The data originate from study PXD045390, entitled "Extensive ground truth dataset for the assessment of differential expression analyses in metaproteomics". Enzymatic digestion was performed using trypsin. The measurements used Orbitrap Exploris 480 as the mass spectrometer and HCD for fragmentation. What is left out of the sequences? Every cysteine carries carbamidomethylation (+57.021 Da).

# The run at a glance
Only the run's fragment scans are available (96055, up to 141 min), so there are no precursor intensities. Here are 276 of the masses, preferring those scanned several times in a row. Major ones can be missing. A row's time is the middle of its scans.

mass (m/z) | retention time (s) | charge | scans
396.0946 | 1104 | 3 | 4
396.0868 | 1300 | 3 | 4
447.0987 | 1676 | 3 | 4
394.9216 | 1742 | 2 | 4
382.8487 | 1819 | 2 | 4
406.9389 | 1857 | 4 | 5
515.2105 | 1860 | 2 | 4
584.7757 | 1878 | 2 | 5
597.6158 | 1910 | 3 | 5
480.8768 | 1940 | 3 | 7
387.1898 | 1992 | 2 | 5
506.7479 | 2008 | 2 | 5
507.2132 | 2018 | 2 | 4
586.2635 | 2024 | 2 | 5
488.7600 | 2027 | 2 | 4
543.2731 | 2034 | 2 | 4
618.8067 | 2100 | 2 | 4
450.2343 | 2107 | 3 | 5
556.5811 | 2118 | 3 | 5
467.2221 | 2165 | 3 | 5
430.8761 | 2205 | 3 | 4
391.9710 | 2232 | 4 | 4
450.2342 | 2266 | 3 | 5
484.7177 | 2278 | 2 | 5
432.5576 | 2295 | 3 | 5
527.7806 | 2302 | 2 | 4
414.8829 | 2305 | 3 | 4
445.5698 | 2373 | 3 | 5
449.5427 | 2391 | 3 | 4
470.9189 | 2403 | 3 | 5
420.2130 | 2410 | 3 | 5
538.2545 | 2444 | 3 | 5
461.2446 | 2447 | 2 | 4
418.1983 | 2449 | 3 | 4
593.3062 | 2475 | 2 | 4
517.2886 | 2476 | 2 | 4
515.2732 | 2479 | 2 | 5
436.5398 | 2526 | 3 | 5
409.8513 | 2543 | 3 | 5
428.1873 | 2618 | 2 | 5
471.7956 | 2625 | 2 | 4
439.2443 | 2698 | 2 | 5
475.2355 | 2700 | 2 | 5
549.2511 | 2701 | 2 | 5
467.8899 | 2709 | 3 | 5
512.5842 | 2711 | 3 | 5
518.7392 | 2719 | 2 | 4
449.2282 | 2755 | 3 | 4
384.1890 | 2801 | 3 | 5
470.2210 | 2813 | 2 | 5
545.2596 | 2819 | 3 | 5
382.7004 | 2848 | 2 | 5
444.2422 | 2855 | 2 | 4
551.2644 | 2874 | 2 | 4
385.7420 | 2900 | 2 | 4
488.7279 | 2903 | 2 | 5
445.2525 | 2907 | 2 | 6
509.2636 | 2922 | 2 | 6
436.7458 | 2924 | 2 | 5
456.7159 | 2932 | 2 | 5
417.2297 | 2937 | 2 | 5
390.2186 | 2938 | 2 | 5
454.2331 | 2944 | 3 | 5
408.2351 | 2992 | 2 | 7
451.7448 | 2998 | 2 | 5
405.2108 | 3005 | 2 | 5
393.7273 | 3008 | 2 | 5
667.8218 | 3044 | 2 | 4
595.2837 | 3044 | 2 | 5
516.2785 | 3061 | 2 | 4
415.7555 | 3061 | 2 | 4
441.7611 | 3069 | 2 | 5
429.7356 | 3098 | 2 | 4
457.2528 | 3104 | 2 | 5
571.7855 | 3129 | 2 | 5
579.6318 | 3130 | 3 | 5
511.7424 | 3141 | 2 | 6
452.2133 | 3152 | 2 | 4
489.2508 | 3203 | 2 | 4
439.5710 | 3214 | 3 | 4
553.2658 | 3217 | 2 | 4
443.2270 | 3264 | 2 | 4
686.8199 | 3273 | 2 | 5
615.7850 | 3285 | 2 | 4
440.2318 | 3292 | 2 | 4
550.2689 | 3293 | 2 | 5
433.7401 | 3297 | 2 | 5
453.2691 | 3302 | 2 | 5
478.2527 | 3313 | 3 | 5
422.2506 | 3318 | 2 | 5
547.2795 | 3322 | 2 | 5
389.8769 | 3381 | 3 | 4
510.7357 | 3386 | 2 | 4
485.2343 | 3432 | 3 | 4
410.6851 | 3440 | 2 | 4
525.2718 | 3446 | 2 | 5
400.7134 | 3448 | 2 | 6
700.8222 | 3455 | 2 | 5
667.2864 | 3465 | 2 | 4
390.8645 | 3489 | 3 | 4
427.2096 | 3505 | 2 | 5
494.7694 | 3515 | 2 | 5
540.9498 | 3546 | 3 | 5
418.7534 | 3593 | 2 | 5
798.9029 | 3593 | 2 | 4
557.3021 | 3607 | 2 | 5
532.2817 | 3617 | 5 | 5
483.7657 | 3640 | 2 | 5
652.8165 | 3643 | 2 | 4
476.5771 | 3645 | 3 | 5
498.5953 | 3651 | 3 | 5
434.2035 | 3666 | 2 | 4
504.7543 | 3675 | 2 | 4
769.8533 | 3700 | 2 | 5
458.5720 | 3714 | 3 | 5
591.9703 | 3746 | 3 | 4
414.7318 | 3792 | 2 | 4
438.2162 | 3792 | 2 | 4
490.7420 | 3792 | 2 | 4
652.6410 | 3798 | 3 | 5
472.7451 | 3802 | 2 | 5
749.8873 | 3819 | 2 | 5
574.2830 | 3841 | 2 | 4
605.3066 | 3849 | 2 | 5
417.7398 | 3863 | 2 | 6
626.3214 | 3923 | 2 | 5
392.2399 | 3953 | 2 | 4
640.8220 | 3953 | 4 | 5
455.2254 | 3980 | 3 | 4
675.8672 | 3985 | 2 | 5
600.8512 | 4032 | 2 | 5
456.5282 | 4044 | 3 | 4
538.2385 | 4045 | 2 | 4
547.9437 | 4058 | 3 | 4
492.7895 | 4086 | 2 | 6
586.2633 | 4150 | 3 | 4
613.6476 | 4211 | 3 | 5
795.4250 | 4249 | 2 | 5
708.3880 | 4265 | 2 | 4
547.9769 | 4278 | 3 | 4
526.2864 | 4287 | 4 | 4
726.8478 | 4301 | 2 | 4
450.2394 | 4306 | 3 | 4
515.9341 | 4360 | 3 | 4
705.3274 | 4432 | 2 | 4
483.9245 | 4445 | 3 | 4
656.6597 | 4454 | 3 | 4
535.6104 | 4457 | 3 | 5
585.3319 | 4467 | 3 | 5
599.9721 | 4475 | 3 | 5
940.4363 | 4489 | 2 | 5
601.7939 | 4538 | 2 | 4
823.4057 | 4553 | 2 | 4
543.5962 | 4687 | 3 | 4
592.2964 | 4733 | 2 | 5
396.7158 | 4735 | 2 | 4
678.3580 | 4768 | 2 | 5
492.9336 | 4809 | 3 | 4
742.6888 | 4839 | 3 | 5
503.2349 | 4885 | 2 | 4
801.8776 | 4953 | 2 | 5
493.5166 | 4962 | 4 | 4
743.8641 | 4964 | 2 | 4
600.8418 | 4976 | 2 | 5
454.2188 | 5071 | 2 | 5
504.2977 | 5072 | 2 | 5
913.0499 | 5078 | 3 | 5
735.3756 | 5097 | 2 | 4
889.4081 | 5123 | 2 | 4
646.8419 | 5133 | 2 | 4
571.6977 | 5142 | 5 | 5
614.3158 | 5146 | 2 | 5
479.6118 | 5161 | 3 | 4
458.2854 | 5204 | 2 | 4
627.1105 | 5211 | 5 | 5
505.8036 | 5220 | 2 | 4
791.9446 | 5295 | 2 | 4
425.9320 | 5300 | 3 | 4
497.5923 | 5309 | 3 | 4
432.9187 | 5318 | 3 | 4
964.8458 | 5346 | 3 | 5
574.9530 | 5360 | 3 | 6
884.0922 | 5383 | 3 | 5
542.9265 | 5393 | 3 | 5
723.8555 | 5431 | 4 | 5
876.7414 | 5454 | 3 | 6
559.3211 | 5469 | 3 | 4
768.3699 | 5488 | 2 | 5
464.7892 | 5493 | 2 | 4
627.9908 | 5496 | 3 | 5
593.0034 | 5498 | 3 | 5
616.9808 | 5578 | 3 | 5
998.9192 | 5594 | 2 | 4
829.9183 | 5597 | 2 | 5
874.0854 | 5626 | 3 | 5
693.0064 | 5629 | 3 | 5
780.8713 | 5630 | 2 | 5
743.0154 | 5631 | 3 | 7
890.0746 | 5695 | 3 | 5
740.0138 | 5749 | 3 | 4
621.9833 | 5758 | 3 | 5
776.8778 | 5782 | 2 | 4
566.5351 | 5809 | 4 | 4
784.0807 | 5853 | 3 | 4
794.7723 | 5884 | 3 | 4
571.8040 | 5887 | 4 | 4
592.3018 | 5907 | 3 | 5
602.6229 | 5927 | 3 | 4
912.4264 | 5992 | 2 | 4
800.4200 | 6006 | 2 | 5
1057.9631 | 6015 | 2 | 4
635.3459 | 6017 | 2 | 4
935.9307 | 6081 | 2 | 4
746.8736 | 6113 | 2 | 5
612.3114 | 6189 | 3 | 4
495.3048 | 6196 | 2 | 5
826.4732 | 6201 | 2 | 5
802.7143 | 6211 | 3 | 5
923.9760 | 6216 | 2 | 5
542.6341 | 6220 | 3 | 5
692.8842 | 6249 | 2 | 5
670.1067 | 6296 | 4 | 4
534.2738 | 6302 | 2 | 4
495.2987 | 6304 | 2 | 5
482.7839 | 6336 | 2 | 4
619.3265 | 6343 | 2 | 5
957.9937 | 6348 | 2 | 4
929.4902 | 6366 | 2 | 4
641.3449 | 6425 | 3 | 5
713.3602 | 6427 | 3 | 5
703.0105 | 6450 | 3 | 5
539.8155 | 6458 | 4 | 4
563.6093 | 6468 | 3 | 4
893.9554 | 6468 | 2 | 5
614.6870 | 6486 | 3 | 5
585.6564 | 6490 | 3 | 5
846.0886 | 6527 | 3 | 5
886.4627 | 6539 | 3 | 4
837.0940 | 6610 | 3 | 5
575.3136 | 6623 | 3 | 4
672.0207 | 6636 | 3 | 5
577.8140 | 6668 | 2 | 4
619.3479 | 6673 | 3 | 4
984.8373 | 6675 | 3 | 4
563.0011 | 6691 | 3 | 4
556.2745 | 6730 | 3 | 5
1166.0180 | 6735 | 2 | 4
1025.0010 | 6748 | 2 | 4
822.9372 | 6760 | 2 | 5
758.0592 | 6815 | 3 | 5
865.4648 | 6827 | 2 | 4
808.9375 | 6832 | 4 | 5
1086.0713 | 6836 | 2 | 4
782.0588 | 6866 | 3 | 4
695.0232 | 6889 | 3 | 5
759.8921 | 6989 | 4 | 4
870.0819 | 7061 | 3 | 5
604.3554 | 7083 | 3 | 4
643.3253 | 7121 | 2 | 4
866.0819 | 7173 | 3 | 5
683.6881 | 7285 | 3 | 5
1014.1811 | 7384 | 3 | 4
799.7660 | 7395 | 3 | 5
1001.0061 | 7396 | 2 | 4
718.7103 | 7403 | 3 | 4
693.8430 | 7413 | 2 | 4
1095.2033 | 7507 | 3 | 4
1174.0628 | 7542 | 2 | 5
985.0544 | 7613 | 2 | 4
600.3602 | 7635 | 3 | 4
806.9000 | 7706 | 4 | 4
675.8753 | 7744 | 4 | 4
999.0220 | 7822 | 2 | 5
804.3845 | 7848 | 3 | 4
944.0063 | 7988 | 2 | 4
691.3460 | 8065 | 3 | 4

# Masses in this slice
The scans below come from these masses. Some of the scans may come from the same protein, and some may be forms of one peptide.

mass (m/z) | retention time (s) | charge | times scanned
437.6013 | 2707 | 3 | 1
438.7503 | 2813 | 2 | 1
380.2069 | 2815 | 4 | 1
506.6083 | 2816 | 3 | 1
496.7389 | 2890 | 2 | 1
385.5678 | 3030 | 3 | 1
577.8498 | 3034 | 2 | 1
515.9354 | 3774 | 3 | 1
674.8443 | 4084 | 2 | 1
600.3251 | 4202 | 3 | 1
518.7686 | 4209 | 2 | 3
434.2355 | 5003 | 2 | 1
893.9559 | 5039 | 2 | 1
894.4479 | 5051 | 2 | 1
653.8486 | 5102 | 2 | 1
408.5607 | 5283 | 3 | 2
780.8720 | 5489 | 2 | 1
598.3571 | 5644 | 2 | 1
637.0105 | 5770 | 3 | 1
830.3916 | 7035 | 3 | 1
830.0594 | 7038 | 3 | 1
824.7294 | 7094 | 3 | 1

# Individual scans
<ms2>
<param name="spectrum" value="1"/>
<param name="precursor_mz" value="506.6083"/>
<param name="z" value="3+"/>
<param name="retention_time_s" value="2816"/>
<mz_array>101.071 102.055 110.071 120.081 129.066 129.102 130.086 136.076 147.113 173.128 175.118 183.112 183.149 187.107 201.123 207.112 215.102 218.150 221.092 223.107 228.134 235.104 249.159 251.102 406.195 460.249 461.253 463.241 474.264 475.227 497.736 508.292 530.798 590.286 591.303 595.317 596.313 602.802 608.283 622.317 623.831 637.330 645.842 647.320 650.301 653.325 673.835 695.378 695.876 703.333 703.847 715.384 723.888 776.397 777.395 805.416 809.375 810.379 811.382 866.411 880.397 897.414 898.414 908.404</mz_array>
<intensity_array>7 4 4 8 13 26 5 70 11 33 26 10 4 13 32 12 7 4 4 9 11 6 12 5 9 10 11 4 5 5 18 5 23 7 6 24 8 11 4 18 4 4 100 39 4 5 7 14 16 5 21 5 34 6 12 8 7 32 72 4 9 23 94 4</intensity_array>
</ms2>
Leading candidate: AGVTEVRPEEFKR
Confidence: 99%
Assignments: a2 (101.07), immonium E (102.06), immonium F (120.08), b2 (129.07), y1 (175.12), b3 (228.13), y8++ (530.80), y9++ (595.32), y10-NH3++ (637.33), y10++ (645.84), y11++ (695.38), y11++ isotope (695.88), y12++ (723.89), y6 (805.42)

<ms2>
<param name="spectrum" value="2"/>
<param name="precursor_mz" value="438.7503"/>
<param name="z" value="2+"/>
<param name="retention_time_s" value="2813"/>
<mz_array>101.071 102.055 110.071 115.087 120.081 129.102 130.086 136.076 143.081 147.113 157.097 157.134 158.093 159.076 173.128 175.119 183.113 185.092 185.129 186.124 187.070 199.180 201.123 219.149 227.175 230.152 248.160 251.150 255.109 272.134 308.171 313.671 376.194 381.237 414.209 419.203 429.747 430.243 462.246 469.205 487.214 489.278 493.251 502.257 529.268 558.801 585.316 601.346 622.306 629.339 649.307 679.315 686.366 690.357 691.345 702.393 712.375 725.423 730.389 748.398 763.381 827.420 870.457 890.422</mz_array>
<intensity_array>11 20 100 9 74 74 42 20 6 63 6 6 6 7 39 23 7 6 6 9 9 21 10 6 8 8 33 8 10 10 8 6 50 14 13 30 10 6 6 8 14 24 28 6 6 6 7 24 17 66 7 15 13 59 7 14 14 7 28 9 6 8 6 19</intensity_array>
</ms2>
Leading candidate: DRFPLTK
Confidence: 70%
Assignments: immonium F (120.08), y1-H2O (129.10), y1-NH3 (130.09), y1 (147.11), y2-H2O (230.15), y2 (248.16), b2-NH3 (255.11), b2 (272.13), y6++ (381.24), b3 (419.20), prec-H2O++ (429.75), a5 (601.35), b5 (629.34), a6 (702.39), b6-H2O (712.38), b6 (730.39)

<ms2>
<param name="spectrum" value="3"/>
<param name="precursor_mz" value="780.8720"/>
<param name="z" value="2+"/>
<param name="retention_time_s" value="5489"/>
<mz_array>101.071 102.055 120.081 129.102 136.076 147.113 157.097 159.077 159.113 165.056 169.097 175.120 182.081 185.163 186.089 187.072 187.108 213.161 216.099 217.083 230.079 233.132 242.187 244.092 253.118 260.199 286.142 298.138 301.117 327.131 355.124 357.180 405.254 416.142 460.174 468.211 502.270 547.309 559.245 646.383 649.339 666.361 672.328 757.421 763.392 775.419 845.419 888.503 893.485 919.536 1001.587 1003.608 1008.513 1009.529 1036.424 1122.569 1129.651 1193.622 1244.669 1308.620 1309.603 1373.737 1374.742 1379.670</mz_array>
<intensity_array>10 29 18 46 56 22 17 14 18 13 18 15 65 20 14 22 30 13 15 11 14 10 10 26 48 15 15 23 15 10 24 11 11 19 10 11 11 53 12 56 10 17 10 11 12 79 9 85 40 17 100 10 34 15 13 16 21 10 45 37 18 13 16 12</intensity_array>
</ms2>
Leading candidate: KLYNFNIDNADAY
Confidence: 99%
Assignments: immonium F (120.08), immonium Y (136.08), y1 (182.08), b2 (242.19), y2 (253.12), b3 (405.25), DNAD internal (416.14), b4-NH3 (502.27), b5-NH3 (649.34), b5 (666.36), b7 (893.49), b8 (1008.51), b9 (1122.57), b11 (1308.62), b12 (1379.67)
Apparently also in the isolation window: VSEDQLLEVGTEIK (2+), giving y1 (147.11), b2 (187.11), y2 (260.20), y5 (547.31), y7 (775.42), y8 (888.50), y9 (1001.59), y10 (1129.65), y11 (1244.67)

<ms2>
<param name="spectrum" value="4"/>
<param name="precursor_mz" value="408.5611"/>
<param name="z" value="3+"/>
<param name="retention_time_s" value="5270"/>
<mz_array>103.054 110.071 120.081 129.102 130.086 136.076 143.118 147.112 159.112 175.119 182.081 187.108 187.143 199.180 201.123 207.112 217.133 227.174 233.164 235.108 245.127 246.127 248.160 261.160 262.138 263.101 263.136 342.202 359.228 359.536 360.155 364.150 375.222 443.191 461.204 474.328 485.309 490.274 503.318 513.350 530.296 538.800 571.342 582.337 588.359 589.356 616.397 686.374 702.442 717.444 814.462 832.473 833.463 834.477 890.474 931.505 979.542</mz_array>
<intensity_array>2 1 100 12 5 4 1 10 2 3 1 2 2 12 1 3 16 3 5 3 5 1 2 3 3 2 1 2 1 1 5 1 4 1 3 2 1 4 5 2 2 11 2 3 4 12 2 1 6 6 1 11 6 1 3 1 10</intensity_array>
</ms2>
Leading candidate: FPFDTIKLDK
Confidence: 80%
Competing matches: FPFDTIKIDK [20%]
Mass alone cannot separate the I and L versions.
Assignments under the best match: immonium F (120.08), y1-H2O (129.10), y1-NH3 (130.09), y1 (147.11), a2 (217.13), FD-CO internal (235.11), b2 (245.13), y2 (262.14), FD internal (263.10), y6++ (359.23), y9+++ (359.54), PFD internal (360.16), FDT internal (364.15), y3 (375.22), PFDT internal (461.20), y4-H2O (485.31), y8++ (490.27), y4 (503.32), y9++ (538.80), y5 (616.40), y6 (717.44), y7-H2O (814.46), y7 (832.47), y8 (979.54)

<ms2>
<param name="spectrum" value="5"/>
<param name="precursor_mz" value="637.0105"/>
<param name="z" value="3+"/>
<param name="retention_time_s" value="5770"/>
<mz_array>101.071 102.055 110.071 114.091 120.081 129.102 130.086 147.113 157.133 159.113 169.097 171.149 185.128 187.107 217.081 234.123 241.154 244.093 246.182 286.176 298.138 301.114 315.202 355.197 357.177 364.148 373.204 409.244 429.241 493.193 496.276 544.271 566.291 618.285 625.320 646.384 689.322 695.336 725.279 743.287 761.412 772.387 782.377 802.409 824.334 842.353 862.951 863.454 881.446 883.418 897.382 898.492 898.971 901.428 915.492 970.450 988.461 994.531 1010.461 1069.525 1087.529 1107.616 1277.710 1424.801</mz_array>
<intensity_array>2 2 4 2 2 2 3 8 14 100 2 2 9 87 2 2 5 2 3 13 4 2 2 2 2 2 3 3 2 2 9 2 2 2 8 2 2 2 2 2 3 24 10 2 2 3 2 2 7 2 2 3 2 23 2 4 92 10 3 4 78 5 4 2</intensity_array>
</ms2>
Leading candidate: LAGDQFGLILVSEHNPAK
Confidence: 99%
Assignments: immonium Q (101.07), immonium E (102.06), immonium H (110.07), immonium F (120.08), y1-H2O (129.10), y1-NH3 (130.09), y1 (147.11), a2 (157.13), b2 (185.13), y3 (315.20), b4 (357.18), y4 (429.24), b7 (689.32), y7 (782.38), b8 (802.41), y16++ (862.95), y16++ isotope (863.45), y8 (881.45), b9 (915.49), y9 (994.53), y10 (1107.62), y12 (1277.71), y13 (1424.80)
Apparently also in the isolation window: SVVSEFESYVK (2+), giving b2 (187.11), y2 (246.18), b3 (286.18), y3 (409.24), y4 (496.28), y5 (625.32), y6 (772.39), y7 (901.43), y8 (988.46), y9 (1087.53)

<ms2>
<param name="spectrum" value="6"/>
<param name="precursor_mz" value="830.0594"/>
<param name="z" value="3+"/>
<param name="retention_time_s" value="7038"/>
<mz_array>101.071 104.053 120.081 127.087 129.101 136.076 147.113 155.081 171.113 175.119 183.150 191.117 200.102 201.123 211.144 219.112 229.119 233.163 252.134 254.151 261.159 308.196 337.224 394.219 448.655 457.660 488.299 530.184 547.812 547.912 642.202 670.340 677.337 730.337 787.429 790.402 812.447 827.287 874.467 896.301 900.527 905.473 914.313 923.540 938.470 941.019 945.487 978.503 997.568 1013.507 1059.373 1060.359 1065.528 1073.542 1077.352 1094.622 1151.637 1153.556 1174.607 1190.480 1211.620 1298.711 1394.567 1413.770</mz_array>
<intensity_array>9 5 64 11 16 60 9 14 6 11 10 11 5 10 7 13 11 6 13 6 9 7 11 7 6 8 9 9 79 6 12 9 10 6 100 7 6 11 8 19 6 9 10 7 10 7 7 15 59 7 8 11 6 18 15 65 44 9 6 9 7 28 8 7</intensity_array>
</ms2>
Leading candidate: M[+15.9949]GCNYGQSYLFGPPIPSESVLR
Confidence: 90%
Assignments: immonium Q (101.07), immonium M (104.05), immonium F (120.08), GP-CO internal (127.09), immonium Y (136.08), GP internal (155.08), y1 (175.12), PI-CO internal (183.15), PI internal (211.14), LF-CO internal (233.16), GPP internal (252.13), LF internal (261.16), PPI internal (308.20), y7++ (394.22), y10++ (547.81), b5 (642.20), y7 (787.43), b7 (827.29), b8-H2O (896.30), y8 (900.53), b8 (914.31), y9 (997.57), b9-H2O (1059.37), b9-NH3 (1060.36), y10 (1094.62), y11 (1151.64), b10 (1190.48), y12 (1298.71), b12 (1394.57)

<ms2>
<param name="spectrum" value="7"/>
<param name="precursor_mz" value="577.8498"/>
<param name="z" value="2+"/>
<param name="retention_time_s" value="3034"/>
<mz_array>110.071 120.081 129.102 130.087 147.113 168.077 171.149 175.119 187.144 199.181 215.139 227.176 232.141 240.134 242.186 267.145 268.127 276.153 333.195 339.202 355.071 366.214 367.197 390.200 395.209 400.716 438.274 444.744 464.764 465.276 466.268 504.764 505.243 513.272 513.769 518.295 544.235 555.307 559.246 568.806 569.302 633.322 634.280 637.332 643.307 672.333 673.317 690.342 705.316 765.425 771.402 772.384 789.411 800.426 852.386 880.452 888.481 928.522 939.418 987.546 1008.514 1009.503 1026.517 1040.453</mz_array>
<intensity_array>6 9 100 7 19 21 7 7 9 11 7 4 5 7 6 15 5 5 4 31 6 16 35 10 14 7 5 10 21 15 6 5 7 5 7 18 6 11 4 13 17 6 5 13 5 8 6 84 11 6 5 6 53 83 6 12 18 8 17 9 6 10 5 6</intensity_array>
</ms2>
Leading candidate: LLKPQDTLAR
Confidence: 90%
Assignments: y1 (175.12), a2 (199.18), b2 (227.18), b6-H2O++ (339.20), y7++ (400.72), y8++ (464.76), y7 (800.43), y8 (928.52)

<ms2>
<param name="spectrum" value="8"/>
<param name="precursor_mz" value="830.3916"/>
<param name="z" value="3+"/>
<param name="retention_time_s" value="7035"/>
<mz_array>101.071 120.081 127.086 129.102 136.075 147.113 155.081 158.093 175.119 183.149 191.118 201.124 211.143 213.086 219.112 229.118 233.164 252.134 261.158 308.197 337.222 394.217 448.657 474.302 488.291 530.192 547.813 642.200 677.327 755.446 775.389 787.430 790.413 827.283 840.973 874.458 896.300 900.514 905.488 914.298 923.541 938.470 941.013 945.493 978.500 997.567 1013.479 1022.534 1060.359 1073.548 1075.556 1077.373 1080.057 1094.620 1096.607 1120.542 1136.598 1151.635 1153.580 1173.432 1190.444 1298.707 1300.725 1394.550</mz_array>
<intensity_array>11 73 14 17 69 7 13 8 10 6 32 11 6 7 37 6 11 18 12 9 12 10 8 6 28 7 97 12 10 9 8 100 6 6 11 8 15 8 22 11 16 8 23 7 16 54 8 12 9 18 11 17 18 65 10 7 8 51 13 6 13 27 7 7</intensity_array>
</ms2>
Leading candidate: M[+15.9949]GCNYGQSYLFGPPIPSESVLR at M+1
Confidence: 99%
Assignments: immonium Q (101.07), immonium F (120.08), GP-CO internal (127.09), immonium Y (136.08), GP internal (155.08), y1-NH3 (158.09), y1 (175.12), PI-CO internal (183.15), PI internal (211.14), LF-CO internal (233.16), GPP internal (252.13), LF internal (261.16), PPI internal (308.20), y7++ (394.22), y4 (474.30), y10++ (547.81), b5 (642.20), y7 (787.43), b7 (827.28), b8-H2O (896.30), y8 (900.51), y9 (997.57), b9 (1077.37), y10 (1094.62), y11 (1151.64), b10-NH3 (1173.43), y12 (1298.71), b12 (1394.55)

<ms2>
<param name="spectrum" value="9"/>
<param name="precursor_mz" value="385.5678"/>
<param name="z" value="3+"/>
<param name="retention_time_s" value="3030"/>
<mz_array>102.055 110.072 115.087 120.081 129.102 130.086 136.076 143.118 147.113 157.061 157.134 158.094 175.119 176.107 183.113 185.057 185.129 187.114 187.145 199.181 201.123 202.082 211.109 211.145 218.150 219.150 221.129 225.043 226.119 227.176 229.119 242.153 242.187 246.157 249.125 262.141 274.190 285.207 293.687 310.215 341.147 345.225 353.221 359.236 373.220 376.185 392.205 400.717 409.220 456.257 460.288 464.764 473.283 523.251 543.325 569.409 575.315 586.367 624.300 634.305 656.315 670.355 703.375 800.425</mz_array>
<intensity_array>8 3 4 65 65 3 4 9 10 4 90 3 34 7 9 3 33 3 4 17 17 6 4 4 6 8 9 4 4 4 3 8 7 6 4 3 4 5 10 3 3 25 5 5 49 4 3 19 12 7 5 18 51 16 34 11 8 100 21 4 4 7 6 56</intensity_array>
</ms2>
The same neutral mass as scan 7, in a different charge state and at about the same time. Recurring here: that scan's b2, y1, y7, y7++ and y8++.
Leading candidate: LLKPQDTLAR
Confidence: 99%
Assignments: y1-NH3 (158.09), y1 (175.12), a2 (199.18), b4-NH3++ (218.15), b2 (227.18), y2 (246.16), PQD internal (341.15), y3 (359.24), y7-NH3++ (392.21), y7++ (400.72), y4 (460.29), y8++ (464.76), y5 (575.32), y6 (703.38), y7 (800.43)

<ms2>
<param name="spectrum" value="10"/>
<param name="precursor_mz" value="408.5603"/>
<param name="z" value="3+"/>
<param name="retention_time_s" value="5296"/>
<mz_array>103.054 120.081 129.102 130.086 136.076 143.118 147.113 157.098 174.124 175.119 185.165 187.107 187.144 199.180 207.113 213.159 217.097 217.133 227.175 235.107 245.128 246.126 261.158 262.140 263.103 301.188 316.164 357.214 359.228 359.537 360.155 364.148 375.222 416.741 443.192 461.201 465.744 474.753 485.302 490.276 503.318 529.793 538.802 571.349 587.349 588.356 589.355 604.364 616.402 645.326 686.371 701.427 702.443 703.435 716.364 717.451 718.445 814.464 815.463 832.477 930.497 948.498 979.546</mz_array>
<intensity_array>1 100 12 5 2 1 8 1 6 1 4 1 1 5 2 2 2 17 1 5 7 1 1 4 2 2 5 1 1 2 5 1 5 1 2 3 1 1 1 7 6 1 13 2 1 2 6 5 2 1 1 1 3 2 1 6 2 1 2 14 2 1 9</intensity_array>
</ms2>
Leading candidate: FPFDTIKLDK
Confidence: 80%
Competing matches: FPFDTIKIDK [20%]
Mass alone cannot separate the I and L versions.
Assignments under the best match: immonium F (120.08), y1-H2O (129.10), y1-NH3 (130.09), y1 (147.11), a2 (217.13), FD-CO internal (235.11), b2 (245.13), y2 (262.14), FD internal (263.10), y3-H2O (357.21), y6++ (359.23), y9+++ (359.54), PFD internal (360.16), FDT internal (364.15), y3 (375.22), y7++ (416.74), PFDT internal (461.20), y8++ (490.28), y4 (503.32), y9-H2O++ (529.79), y9++ (538.80), y5 (616.40), y6 (717.45), y7-H2O (814.46), y7 (832.48), y8 (979.55)

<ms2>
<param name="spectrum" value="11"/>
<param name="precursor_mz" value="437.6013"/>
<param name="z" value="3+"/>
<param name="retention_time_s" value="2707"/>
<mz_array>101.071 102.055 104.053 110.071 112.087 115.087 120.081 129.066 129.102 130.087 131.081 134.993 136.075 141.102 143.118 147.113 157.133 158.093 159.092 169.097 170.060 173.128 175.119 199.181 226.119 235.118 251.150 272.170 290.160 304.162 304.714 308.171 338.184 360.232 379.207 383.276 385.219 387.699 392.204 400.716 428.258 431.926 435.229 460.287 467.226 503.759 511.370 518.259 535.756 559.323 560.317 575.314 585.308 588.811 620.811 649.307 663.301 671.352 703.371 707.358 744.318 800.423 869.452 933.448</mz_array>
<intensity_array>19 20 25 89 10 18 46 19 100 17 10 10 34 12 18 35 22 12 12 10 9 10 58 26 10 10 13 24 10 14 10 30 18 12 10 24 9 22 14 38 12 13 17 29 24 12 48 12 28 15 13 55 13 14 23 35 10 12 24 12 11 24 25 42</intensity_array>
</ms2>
Relative to scan 7, this peptide measures about 156.10 Da heavier. The peaks in common include scan 7's y1, y7 and y7++. Moved by the same mass: scan 7's b2 to 383.28 (b3 here).
Leading candidate: RLLKPQDTLAR
Confidence: 99%
Assignments: immonium Q (101.07), immonium R-NH3 (112.09), y1-NH3 (158.09), y1 (175.12), b5++ (304.71), b6-NH3++ (360.23), b3 (383.28), y7-NH3++ (392.20), y7++ (400.72), prec-NH3+++ (431.93), y4 (460.29), b4 (511.37), y5 (575.31), y6 (703.37), y7 (800.42)

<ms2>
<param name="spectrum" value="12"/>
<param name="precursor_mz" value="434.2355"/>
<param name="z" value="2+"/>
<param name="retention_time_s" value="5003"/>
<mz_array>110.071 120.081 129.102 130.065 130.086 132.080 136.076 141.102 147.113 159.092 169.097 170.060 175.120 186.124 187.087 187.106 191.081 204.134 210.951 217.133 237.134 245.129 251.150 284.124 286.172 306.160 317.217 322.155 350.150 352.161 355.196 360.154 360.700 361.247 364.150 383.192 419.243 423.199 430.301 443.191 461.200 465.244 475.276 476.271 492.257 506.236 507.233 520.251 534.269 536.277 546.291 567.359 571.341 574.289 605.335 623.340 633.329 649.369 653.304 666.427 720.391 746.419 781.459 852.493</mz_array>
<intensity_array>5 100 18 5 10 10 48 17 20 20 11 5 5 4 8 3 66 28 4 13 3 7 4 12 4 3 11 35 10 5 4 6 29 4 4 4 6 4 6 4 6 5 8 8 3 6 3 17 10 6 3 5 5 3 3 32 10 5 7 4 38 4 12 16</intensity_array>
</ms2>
Leading candidate: FPFDTIK
Confidence: 98%
Assignments: immonium F (120.08), y1-H2O (129.10), y1-NH3 (130.09), y1 (147.11), a2 (217.13), b2 (245.13), PFD internal (360.15), y6++ (360.70), y3 (361.25), FDT internal (364.15), PFDT internal (461.20), y4 (476.27), PFDTI internal (574.29), y5-H2O (605.34), y5 (623.34), y6 (720.39)
Apparently also in the isolation window: YWPADVHIIGK (3+), giving y2 (204.13), y3 (317.22), b2 (350.15), y4 (430.30), y5 (567.36), y6 (666.43), y7 (781.46), y8 (852.49)

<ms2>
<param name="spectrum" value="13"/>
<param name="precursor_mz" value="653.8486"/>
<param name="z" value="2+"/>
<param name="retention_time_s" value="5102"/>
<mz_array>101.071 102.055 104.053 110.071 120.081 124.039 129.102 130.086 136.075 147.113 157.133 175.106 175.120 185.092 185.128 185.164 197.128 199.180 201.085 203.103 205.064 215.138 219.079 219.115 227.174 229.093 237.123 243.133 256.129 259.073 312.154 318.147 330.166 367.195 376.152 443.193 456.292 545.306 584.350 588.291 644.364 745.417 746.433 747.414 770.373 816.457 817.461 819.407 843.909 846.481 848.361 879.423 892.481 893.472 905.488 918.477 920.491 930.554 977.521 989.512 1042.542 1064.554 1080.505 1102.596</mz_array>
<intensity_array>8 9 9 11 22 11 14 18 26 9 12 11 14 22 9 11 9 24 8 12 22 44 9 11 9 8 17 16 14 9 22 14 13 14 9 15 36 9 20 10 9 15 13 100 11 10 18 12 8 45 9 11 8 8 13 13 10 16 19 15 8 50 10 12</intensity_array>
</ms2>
Leading candidate: ELSMVYQPIAR
Confidence: 99%
Assignments: immonium Q (101.07), a1 (102.06), immonium M (104.05), immonium Y (136.08), IA-CO internal (157.13), y1 (175.12), IA internal (185.13), a2 (215.14), SM internal (219.08), b2 (243.13), b3-H2O (312.15), SMV internal (318.15), b3 (330.17), b4-H2O (443.19), y4 (456.29), y5 (584.35), y6 (747.41), y7 (846.48), y8 (977.52), y9 (1064.55)

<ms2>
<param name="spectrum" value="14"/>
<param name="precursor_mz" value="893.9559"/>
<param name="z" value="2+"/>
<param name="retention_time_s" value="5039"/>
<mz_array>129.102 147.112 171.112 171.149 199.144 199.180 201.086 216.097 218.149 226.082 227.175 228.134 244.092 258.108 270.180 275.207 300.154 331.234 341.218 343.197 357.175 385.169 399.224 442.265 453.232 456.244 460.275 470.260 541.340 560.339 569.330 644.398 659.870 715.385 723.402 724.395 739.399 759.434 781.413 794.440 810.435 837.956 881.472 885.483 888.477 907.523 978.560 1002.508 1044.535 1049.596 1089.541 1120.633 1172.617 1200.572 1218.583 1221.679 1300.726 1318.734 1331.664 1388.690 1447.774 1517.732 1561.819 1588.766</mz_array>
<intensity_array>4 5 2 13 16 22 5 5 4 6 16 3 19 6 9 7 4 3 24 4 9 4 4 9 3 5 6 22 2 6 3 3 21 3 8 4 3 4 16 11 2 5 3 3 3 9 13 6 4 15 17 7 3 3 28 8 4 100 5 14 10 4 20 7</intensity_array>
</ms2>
Leading candidate: VVAEGIESNEDAIELAK
Confidence: 99%
Assignments: y1-H2O (129.10), y1 (147.11), a2 (171.15), b2 (199.14), y2 (218.15), AEG internal (258.11), b3 (270.18), VAE internal (300.15), y3 (331.23), VAEG internal (357.18), b4 (399.22), y4-H2O (442.27), b5 (456.24), y4 (460.28), b6 (569.33), y6 (644.40), y9 (1002.51), y10 (1089.54), y11-H2O (1200.57), y11 (1218.58), y12 (1331.66), y13 (1388.69), y14 (1517.73), y15 (1588.77)

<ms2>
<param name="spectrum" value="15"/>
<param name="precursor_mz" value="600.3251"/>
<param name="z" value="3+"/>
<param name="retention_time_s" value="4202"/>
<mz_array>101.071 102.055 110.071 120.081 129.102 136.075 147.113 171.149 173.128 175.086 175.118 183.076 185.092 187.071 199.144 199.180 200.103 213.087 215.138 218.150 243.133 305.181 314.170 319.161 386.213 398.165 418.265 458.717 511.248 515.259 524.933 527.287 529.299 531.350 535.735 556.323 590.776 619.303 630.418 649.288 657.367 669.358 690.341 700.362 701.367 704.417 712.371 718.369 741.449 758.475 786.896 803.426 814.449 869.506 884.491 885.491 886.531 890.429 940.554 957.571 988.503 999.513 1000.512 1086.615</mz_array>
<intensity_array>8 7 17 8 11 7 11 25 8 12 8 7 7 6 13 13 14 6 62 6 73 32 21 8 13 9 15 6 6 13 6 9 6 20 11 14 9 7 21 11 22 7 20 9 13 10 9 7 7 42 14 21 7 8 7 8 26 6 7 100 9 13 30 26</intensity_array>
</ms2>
Leading candidate: LLHDALHDNLTGLPNR
Confidence: 90%
Assignments: immonium H (110.07), y1 (175.12), a2 (199.18), y3 (386.21), b9++ (515.26), y14+++ (524.93), y5 (556.32), y6 (657.37), y13++ (718.37), y14++ (786.90), y8 (884.49), y9 (999.51)
Apparently also in the isolation window: IEAQQVLISAK (2+), giving y1 (147.11), y2 (218.15), b2 (243.13), y3 (305.18), b3 (314.17), y4 (418.27), y5 (531.35), y6 (630.42), b6 (669.36), y7 (758.48), y8 (886.53), y9 (957.57), y10 (1086.62)

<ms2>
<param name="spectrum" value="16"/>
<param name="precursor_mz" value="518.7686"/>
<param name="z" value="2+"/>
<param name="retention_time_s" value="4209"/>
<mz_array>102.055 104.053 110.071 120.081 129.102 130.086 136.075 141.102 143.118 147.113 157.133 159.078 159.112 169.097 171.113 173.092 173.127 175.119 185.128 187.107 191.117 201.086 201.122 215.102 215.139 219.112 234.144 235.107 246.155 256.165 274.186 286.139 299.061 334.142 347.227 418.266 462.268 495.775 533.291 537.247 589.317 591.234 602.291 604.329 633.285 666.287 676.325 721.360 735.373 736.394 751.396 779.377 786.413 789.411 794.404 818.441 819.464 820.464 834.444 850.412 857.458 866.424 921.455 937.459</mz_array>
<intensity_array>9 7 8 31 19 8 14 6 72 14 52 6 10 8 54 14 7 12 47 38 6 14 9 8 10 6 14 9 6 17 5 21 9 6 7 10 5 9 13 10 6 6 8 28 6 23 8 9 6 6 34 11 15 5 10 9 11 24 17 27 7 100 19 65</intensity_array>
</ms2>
Leading candidate: VADFADAISK
Confidence: 99%
Assignments: immonium F (120.08), y1-H2O (129.10), y1-NH3 (130.09), a2 (143.12), y1 (147.11), AI-CO internal (157.13), b2 (171.11), IS-CO internal (173.13), AI internal (185.13), FA-CO internal (191.12), IS internal (201.12), FA internal (219.11), y2 (234.14), b3 (286.14), ADF internal (334.14), y3 (347.23), y4 (418.27), y5 (533.29), y6 (604.33), y7 (751.40), y8 (866.42), y9 (937.46)

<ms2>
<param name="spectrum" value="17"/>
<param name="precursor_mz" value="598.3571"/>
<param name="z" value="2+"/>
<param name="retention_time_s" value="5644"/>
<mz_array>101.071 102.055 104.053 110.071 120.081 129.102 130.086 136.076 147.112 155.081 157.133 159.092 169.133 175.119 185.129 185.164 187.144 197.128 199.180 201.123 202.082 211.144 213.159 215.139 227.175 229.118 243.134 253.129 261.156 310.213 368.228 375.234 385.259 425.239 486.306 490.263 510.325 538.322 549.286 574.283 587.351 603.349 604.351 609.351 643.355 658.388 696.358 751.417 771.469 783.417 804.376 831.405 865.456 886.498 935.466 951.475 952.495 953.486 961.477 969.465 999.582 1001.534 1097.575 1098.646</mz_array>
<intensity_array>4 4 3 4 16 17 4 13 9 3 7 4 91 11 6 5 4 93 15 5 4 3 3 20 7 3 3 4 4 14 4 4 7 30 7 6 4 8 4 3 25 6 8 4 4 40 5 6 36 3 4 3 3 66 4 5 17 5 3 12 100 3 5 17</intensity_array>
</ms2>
Leading candidate: PVIDLATTPLR
Confidence: 99%
Assignments: LA-CO internal (157.13), a2 (169.13), y1 (175.12), LA internal (185.13), VI-CO internal (185.16), b2 (197.13), ID-CO internal (201.12), PL internal (211.14), VI internal (213.16), ID internal (229.12), b3 (310.21), y3-NH3 (368.23), y3 (385.26), b4 (425.24), y4 (486.31), a5 (510.33), b5 (538.32), y5 (587.35), y6 (658.39), y7 (771.47), y8 (886.50), y9 (999.58), y10 (1098.65)

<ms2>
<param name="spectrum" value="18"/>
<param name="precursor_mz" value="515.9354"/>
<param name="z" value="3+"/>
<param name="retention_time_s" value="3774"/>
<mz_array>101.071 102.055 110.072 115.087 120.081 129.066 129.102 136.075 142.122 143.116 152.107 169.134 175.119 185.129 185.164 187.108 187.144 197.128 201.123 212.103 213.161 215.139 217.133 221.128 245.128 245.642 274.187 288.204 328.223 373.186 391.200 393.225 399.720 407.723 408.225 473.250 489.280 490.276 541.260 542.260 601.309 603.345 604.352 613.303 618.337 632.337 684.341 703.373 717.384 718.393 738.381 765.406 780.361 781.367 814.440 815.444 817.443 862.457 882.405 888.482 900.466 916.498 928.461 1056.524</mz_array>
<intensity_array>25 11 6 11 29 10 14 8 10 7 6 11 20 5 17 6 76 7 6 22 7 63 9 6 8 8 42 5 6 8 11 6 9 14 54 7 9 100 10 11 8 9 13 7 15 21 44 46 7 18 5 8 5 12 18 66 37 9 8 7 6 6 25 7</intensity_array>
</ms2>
Leading candidate: AGGNRVEPFQPAFR
Confidence: 99%
Assignments: a2 (101.07), immonium E (102.06), immonium F (120.08), b2 (129.07), y1 (175.12), y4++ (245.64), PFQ internal (373.19), b8++ (391.20), y3 (393.23), y4-NH3 (473.25), y4 (490.28), y5-NH3 (601.31), y5 (618.34), b7 (684.34), y6 (765.41), y7 (862.46), a9 (900.47), b9 (928.46), b10 (1056.52)

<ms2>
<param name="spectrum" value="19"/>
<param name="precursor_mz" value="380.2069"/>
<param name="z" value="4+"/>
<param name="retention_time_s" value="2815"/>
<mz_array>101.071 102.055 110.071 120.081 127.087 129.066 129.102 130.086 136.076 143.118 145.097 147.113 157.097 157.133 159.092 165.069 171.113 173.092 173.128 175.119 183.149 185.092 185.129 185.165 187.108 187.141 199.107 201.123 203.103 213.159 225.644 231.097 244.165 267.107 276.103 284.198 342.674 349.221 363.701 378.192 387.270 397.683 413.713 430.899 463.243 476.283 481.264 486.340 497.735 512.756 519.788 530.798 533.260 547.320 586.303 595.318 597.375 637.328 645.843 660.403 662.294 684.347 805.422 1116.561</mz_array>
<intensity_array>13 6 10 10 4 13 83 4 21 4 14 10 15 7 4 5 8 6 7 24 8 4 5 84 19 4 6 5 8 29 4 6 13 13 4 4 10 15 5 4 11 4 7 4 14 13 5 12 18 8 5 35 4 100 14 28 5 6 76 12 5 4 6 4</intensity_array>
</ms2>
The same neutral mass as scan 1, at another charge and at about the same time. Recurring here: scan 1's b2, y1, y6, y8++, y9++ and y10++.
Leading candidate: AGVTEVRPEEFKR
Confidence: 99%
Assignments: a2 (101.07), immonium E (102.06), immonium F (120.08), b2 (129.07), y1 (175.12), y3++ (225.64), y10+++ (430.90), y7++ (481.26), y8++ (530.80), y9++ (595.32), y10-NH3++ (637.33), y10++ (645.84), y6 (805.42)

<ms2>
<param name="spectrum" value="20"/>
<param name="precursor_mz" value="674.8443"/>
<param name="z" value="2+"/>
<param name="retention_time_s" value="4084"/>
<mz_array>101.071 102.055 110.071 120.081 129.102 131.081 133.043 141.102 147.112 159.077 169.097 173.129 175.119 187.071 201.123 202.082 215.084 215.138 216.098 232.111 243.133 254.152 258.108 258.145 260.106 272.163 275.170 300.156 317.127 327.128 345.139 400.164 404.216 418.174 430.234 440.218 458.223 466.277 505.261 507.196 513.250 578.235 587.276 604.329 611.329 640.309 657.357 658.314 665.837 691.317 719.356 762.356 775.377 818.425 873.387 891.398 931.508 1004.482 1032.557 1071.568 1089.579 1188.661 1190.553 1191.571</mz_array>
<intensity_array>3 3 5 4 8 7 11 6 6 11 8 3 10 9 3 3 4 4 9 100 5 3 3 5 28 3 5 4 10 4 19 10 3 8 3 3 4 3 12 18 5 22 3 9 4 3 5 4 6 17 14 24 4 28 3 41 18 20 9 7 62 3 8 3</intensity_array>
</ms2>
Leading candidate: CVGTIVDVTEQK
Confidence: 99%
Assignments: immonium Q (101.07), immonium E (102.06), y1-H2O (129.10), a1 (133.04), y1 (147.11), VT-CO internal (173.13), VT internal (201.12), TI internal (215.14), a2 (232.11), GTI-H2O internal (254.15), EQ internal (258.11), y2-NH3 (258.15), b2 (260.11), GTI internal (272.16), y2 (275.17), b3 (317.13), b4-H2O (400.16), y3 (404.22), b4 (418.17), y4 (505.26), b5-H2O (513.25), y5 (604.33), prec-H2O++ (665.84), y6 (719.36), y7 (818.43), y8 (931.51), y9 (1032.56), y10-H2O (1071.57), y10 (1089.58)
Apparently also in the isolation window: SAGEIEALAGCDR (2+), giving b2 (159.08), y1 (175.12), b3 (216.10), b4 (345.14), b5 (458.22), y4 (507.20), y5 (578.24), y6 (691.32), y7 (762.36), y8 (891.40), y9 (1004.48), y11 (1190.55)

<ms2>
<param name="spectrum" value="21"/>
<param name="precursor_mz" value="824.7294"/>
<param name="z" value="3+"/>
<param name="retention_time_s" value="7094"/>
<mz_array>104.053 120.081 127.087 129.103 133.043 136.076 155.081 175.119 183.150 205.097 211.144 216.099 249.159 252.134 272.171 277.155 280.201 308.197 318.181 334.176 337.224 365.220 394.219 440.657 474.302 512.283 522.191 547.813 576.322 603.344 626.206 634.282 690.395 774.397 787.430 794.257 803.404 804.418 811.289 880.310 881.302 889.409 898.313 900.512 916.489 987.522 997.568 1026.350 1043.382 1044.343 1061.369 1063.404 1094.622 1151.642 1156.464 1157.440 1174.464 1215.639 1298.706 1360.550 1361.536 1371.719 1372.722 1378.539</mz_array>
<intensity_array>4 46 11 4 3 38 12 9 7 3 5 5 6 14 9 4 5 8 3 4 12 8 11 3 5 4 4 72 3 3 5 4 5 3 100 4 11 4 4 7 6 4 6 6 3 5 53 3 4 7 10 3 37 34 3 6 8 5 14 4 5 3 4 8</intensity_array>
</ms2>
Relative to scan 6, the neutral mass is about 15.99 Da lighter. Recurring here: that scan's y7, y7++, y8, y9, y10, y10++, y11 and y12. Shifted by that mass: scan 6's b5 to 626.21, b7 to 811.29, b8 to 898.31, b10 to 1174.46.
Leading candidate: MGCNYGQSYLFGPPIPSESVLR
Confidence: 99%
Assignments: immonium M (104.05), immonium F (120.08), GP-CO internal (127.09), immonium C(cam) (133.04), immonium Y (136.08), GP internal (155.08), y1 (175.12), PI-CO internal (183.15), FG internal (205.10), PI internal (211.14), QS internal (216.10), YL-CO internal (249.16), GPP internal (252.13), YL internal (277.16), PPI internal (308.20), LFG internal (318.18), GPPI internal (365.22), y7++ (394.22), y4 (474.30), y10++ (547.81), y11++ (576.32), y5 (603.34), b5 (626.21), y7 (787.43), b7-NH3 (794.26), b7 (811.29), b8-H2O (880.31), b8 (898.31), y8 (900.51), y9 (997.57), b9-NH3 (1044.34), b9 (1061.37), y10 (1094.62), y11 (1151.64), b10-H2O (1156.46), b10-NH3 (1157.44), b10 (1174.46), y12 (1298.71), b12-H2O (1360.55), b12-NH3 (1361.54), b12 (1378.54)

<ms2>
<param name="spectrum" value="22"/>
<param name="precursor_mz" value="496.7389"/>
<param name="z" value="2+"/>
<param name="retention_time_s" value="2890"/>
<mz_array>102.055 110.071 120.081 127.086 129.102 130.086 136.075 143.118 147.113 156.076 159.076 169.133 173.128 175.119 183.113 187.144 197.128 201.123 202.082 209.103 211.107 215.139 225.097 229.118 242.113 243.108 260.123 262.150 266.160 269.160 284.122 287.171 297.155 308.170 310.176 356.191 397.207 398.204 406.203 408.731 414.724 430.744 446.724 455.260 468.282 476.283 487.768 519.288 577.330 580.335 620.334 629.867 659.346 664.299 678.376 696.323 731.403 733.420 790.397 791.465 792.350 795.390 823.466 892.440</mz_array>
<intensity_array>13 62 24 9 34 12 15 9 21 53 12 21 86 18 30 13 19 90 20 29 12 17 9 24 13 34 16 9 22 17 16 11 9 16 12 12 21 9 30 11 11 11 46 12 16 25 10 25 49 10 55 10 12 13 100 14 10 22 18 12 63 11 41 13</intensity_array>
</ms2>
Leading candidate: SLGADCIEK
Confidence: 40%
Assignments: immonium E (102.06), y1-H2O (129.10), y1-NH3 (130.09), y1 (147.11), a2 (173.13), b2-H2O (183.11), b2 (201.12), y5 (664.30), y7 (792.35)
Apparently also in the isolation window: TGTLTIGSSR (2+), giving b2 (159.08), y1 (175.12), b3 (260.12), y2 (262.15), y4 (406.20), y5 (519.29), y6 (620.33), y7 (733.42)

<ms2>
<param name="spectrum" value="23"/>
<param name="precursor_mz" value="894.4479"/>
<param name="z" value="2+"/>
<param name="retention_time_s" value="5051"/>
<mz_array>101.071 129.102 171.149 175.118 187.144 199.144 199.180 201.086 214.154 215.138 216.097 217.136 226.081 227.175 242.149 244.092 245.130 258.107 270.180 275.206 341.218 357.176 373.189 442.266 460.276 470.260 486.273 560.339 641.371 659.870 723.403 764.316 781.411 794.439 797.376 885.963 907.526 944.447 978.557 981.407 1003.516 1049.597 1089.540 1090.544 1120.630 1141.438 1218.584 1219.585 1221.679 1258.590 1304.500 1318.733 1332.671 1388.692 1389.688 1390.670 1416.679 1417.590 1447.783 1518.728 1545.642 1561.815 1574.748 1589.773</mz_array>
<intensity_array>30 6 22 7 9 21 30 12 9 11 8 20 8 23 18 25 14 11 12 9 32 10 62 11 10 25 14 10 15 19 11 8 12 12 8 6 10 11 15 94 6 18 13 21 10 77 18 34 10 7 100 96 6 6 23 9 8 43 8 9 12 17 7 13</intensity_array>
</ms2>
Compared with scan 14, this peptide measures about 0.98 Da heavier. Recurring here: that scan's b2, b3 and y4. Shifted by that mass: scan 14's y10 to 1090.54, y11 to 1219.59, y12 to 1332.67, y13 to 1389.69, y14 to 1518.73.
Leading candidate: VVAEGIESN[+0.9840]EDAIELAK
Confidence: 80%
Assignments: y1-H2O (129.10), a2 (171.15), b2 (199.14), b3 (270.18), y4-H2O (442.27), y4 (460.28), y9 (1003.52), y10 (1090.54), y11 (1219.59), y12 (1332.67), y13 (1389.69), y14 (1518.73), y15 (1589.77)

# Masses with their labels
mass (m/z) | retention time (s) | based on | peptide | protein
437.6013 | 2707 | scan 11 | RLLKPQDTLAR | Transmembrane sensory box GGDEF/EAL domain protein (Q1MKE9)
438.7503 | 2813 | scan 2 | DRFPLTK (uncertain) | Transmembrane sensory box GGDEF/EAL domain protein (Q1MKE9), if the peptide is right
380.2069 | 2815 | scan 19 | AGVTEVRPEEFKR | glxC
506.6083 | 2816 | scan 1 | AGVTEVRPEEFKR | glxC
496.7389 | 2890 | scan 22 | SLGADCIEK (only a guess) | glxC, if the peptide is right
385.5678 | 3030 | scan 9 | LLKPQDTLAR | Transmembrane sensory box GGDEF/EAL domain protein (Q1MKE9)
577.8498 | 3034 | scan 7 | LLKPQDTLAR | Transmembrane sensory box GGDEF/EAL domain protein (Q1MKE9)
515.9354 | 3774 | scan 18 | AGGNRVEPFQPAFR | Transmembrane sensory box GGDEF/EAL domain protein (Q1MKE9)
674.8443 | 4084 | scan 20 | CVGTIVDVTEQK | Transmembrane sensory box GGDEF/EAL domain protein (Q1MKE9)
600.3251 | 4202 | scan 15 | LLHDALHDNLTGLPNR | Transmembrane sensory box GGDEF/EAL domain protein (Q1MKE9)
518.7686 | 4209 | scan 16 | VADFADAISK | Transmembrane sensory box GGDEF/EAL domain protein (Q1MKE9)
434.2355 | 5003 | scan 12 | FPFDTIK | Transmembrane sensory box GGDEF/EAL domain protein (Q1MKE9)
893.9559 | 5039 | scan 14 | VVAEGIESNEDAIELAK | Transmembrane sensory box GGDEF/EAL domain protein (Q1MKE9)
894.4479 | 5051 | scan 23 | VVAEGIESN[+0.9840]EDAIELAK (uncertain) | Transmembrane sensory box GGDEF/EAL domain protein (Q1MKE9), if the peptide is right
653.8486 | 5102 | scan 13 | ELSMVYQPIAR | Transmembrane sensory box GGDEF/EAL domain protein (Q1MKE9)
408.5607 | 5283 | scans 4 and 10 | FPFDTIKLDK (I or L uncertain) | Transmembrane sensory box GGDEF/EAL domain protein (Q1MKE9)
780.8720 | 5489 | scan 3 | KLYNFNIDNADAY | glxC
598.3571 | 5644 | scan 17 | PVIDLATTPLR | glxC
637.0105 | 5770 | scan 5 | LAGDQFGLILVSEHNPAK | Transmembrane sensory box GGDEF/EAL domain protein (Q1MKE9)
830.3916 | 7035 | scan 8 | M[+15.9949]GCNYGQSYLFGPPIPSESVLR at M+1 | Transmembrane sensory box GGDEF/EAL domain protein (Q1MKE9)
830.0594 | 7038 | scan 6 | M[+15.9949]GCNYGQSYLFGPPIPSESVLR | Transmembrane sensory box GGDEF/EAL domain protein (Q1MKE9)
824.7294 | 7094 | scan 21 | MGCNYGQSYLFGPPIPSESVLR | Transmembrane sensory box GGDEF/EAL domain protein (Q1MKE9)

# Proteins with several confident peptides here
- Scans 1, 3, 17 and 19: 3 peptides of Formyl-methanofuran dehydrogenase subunit (glxC, Q1M5I0, Rhizobium johnstonii). These scans cover residues 16-26, 212-224 and 230-242 of its 242 residues. Scan 22 may belong here too.
- Scans 4, 5, 6, 7, 8, 9, 10, 11, 12, 13, 14, 15, 16, 18, 20 and 21: 12 peptides of Transmembrane sensory box GGDEF/EAL domain protein (RL1059, Q1MKE9, Rhizobium johnstonii). These scans cover residues 517-528, 534-549, 606-644, 692-705, 726-736, 883-892 and 920-958 of its 970 residues. Scans 2 and 23 may belong here too.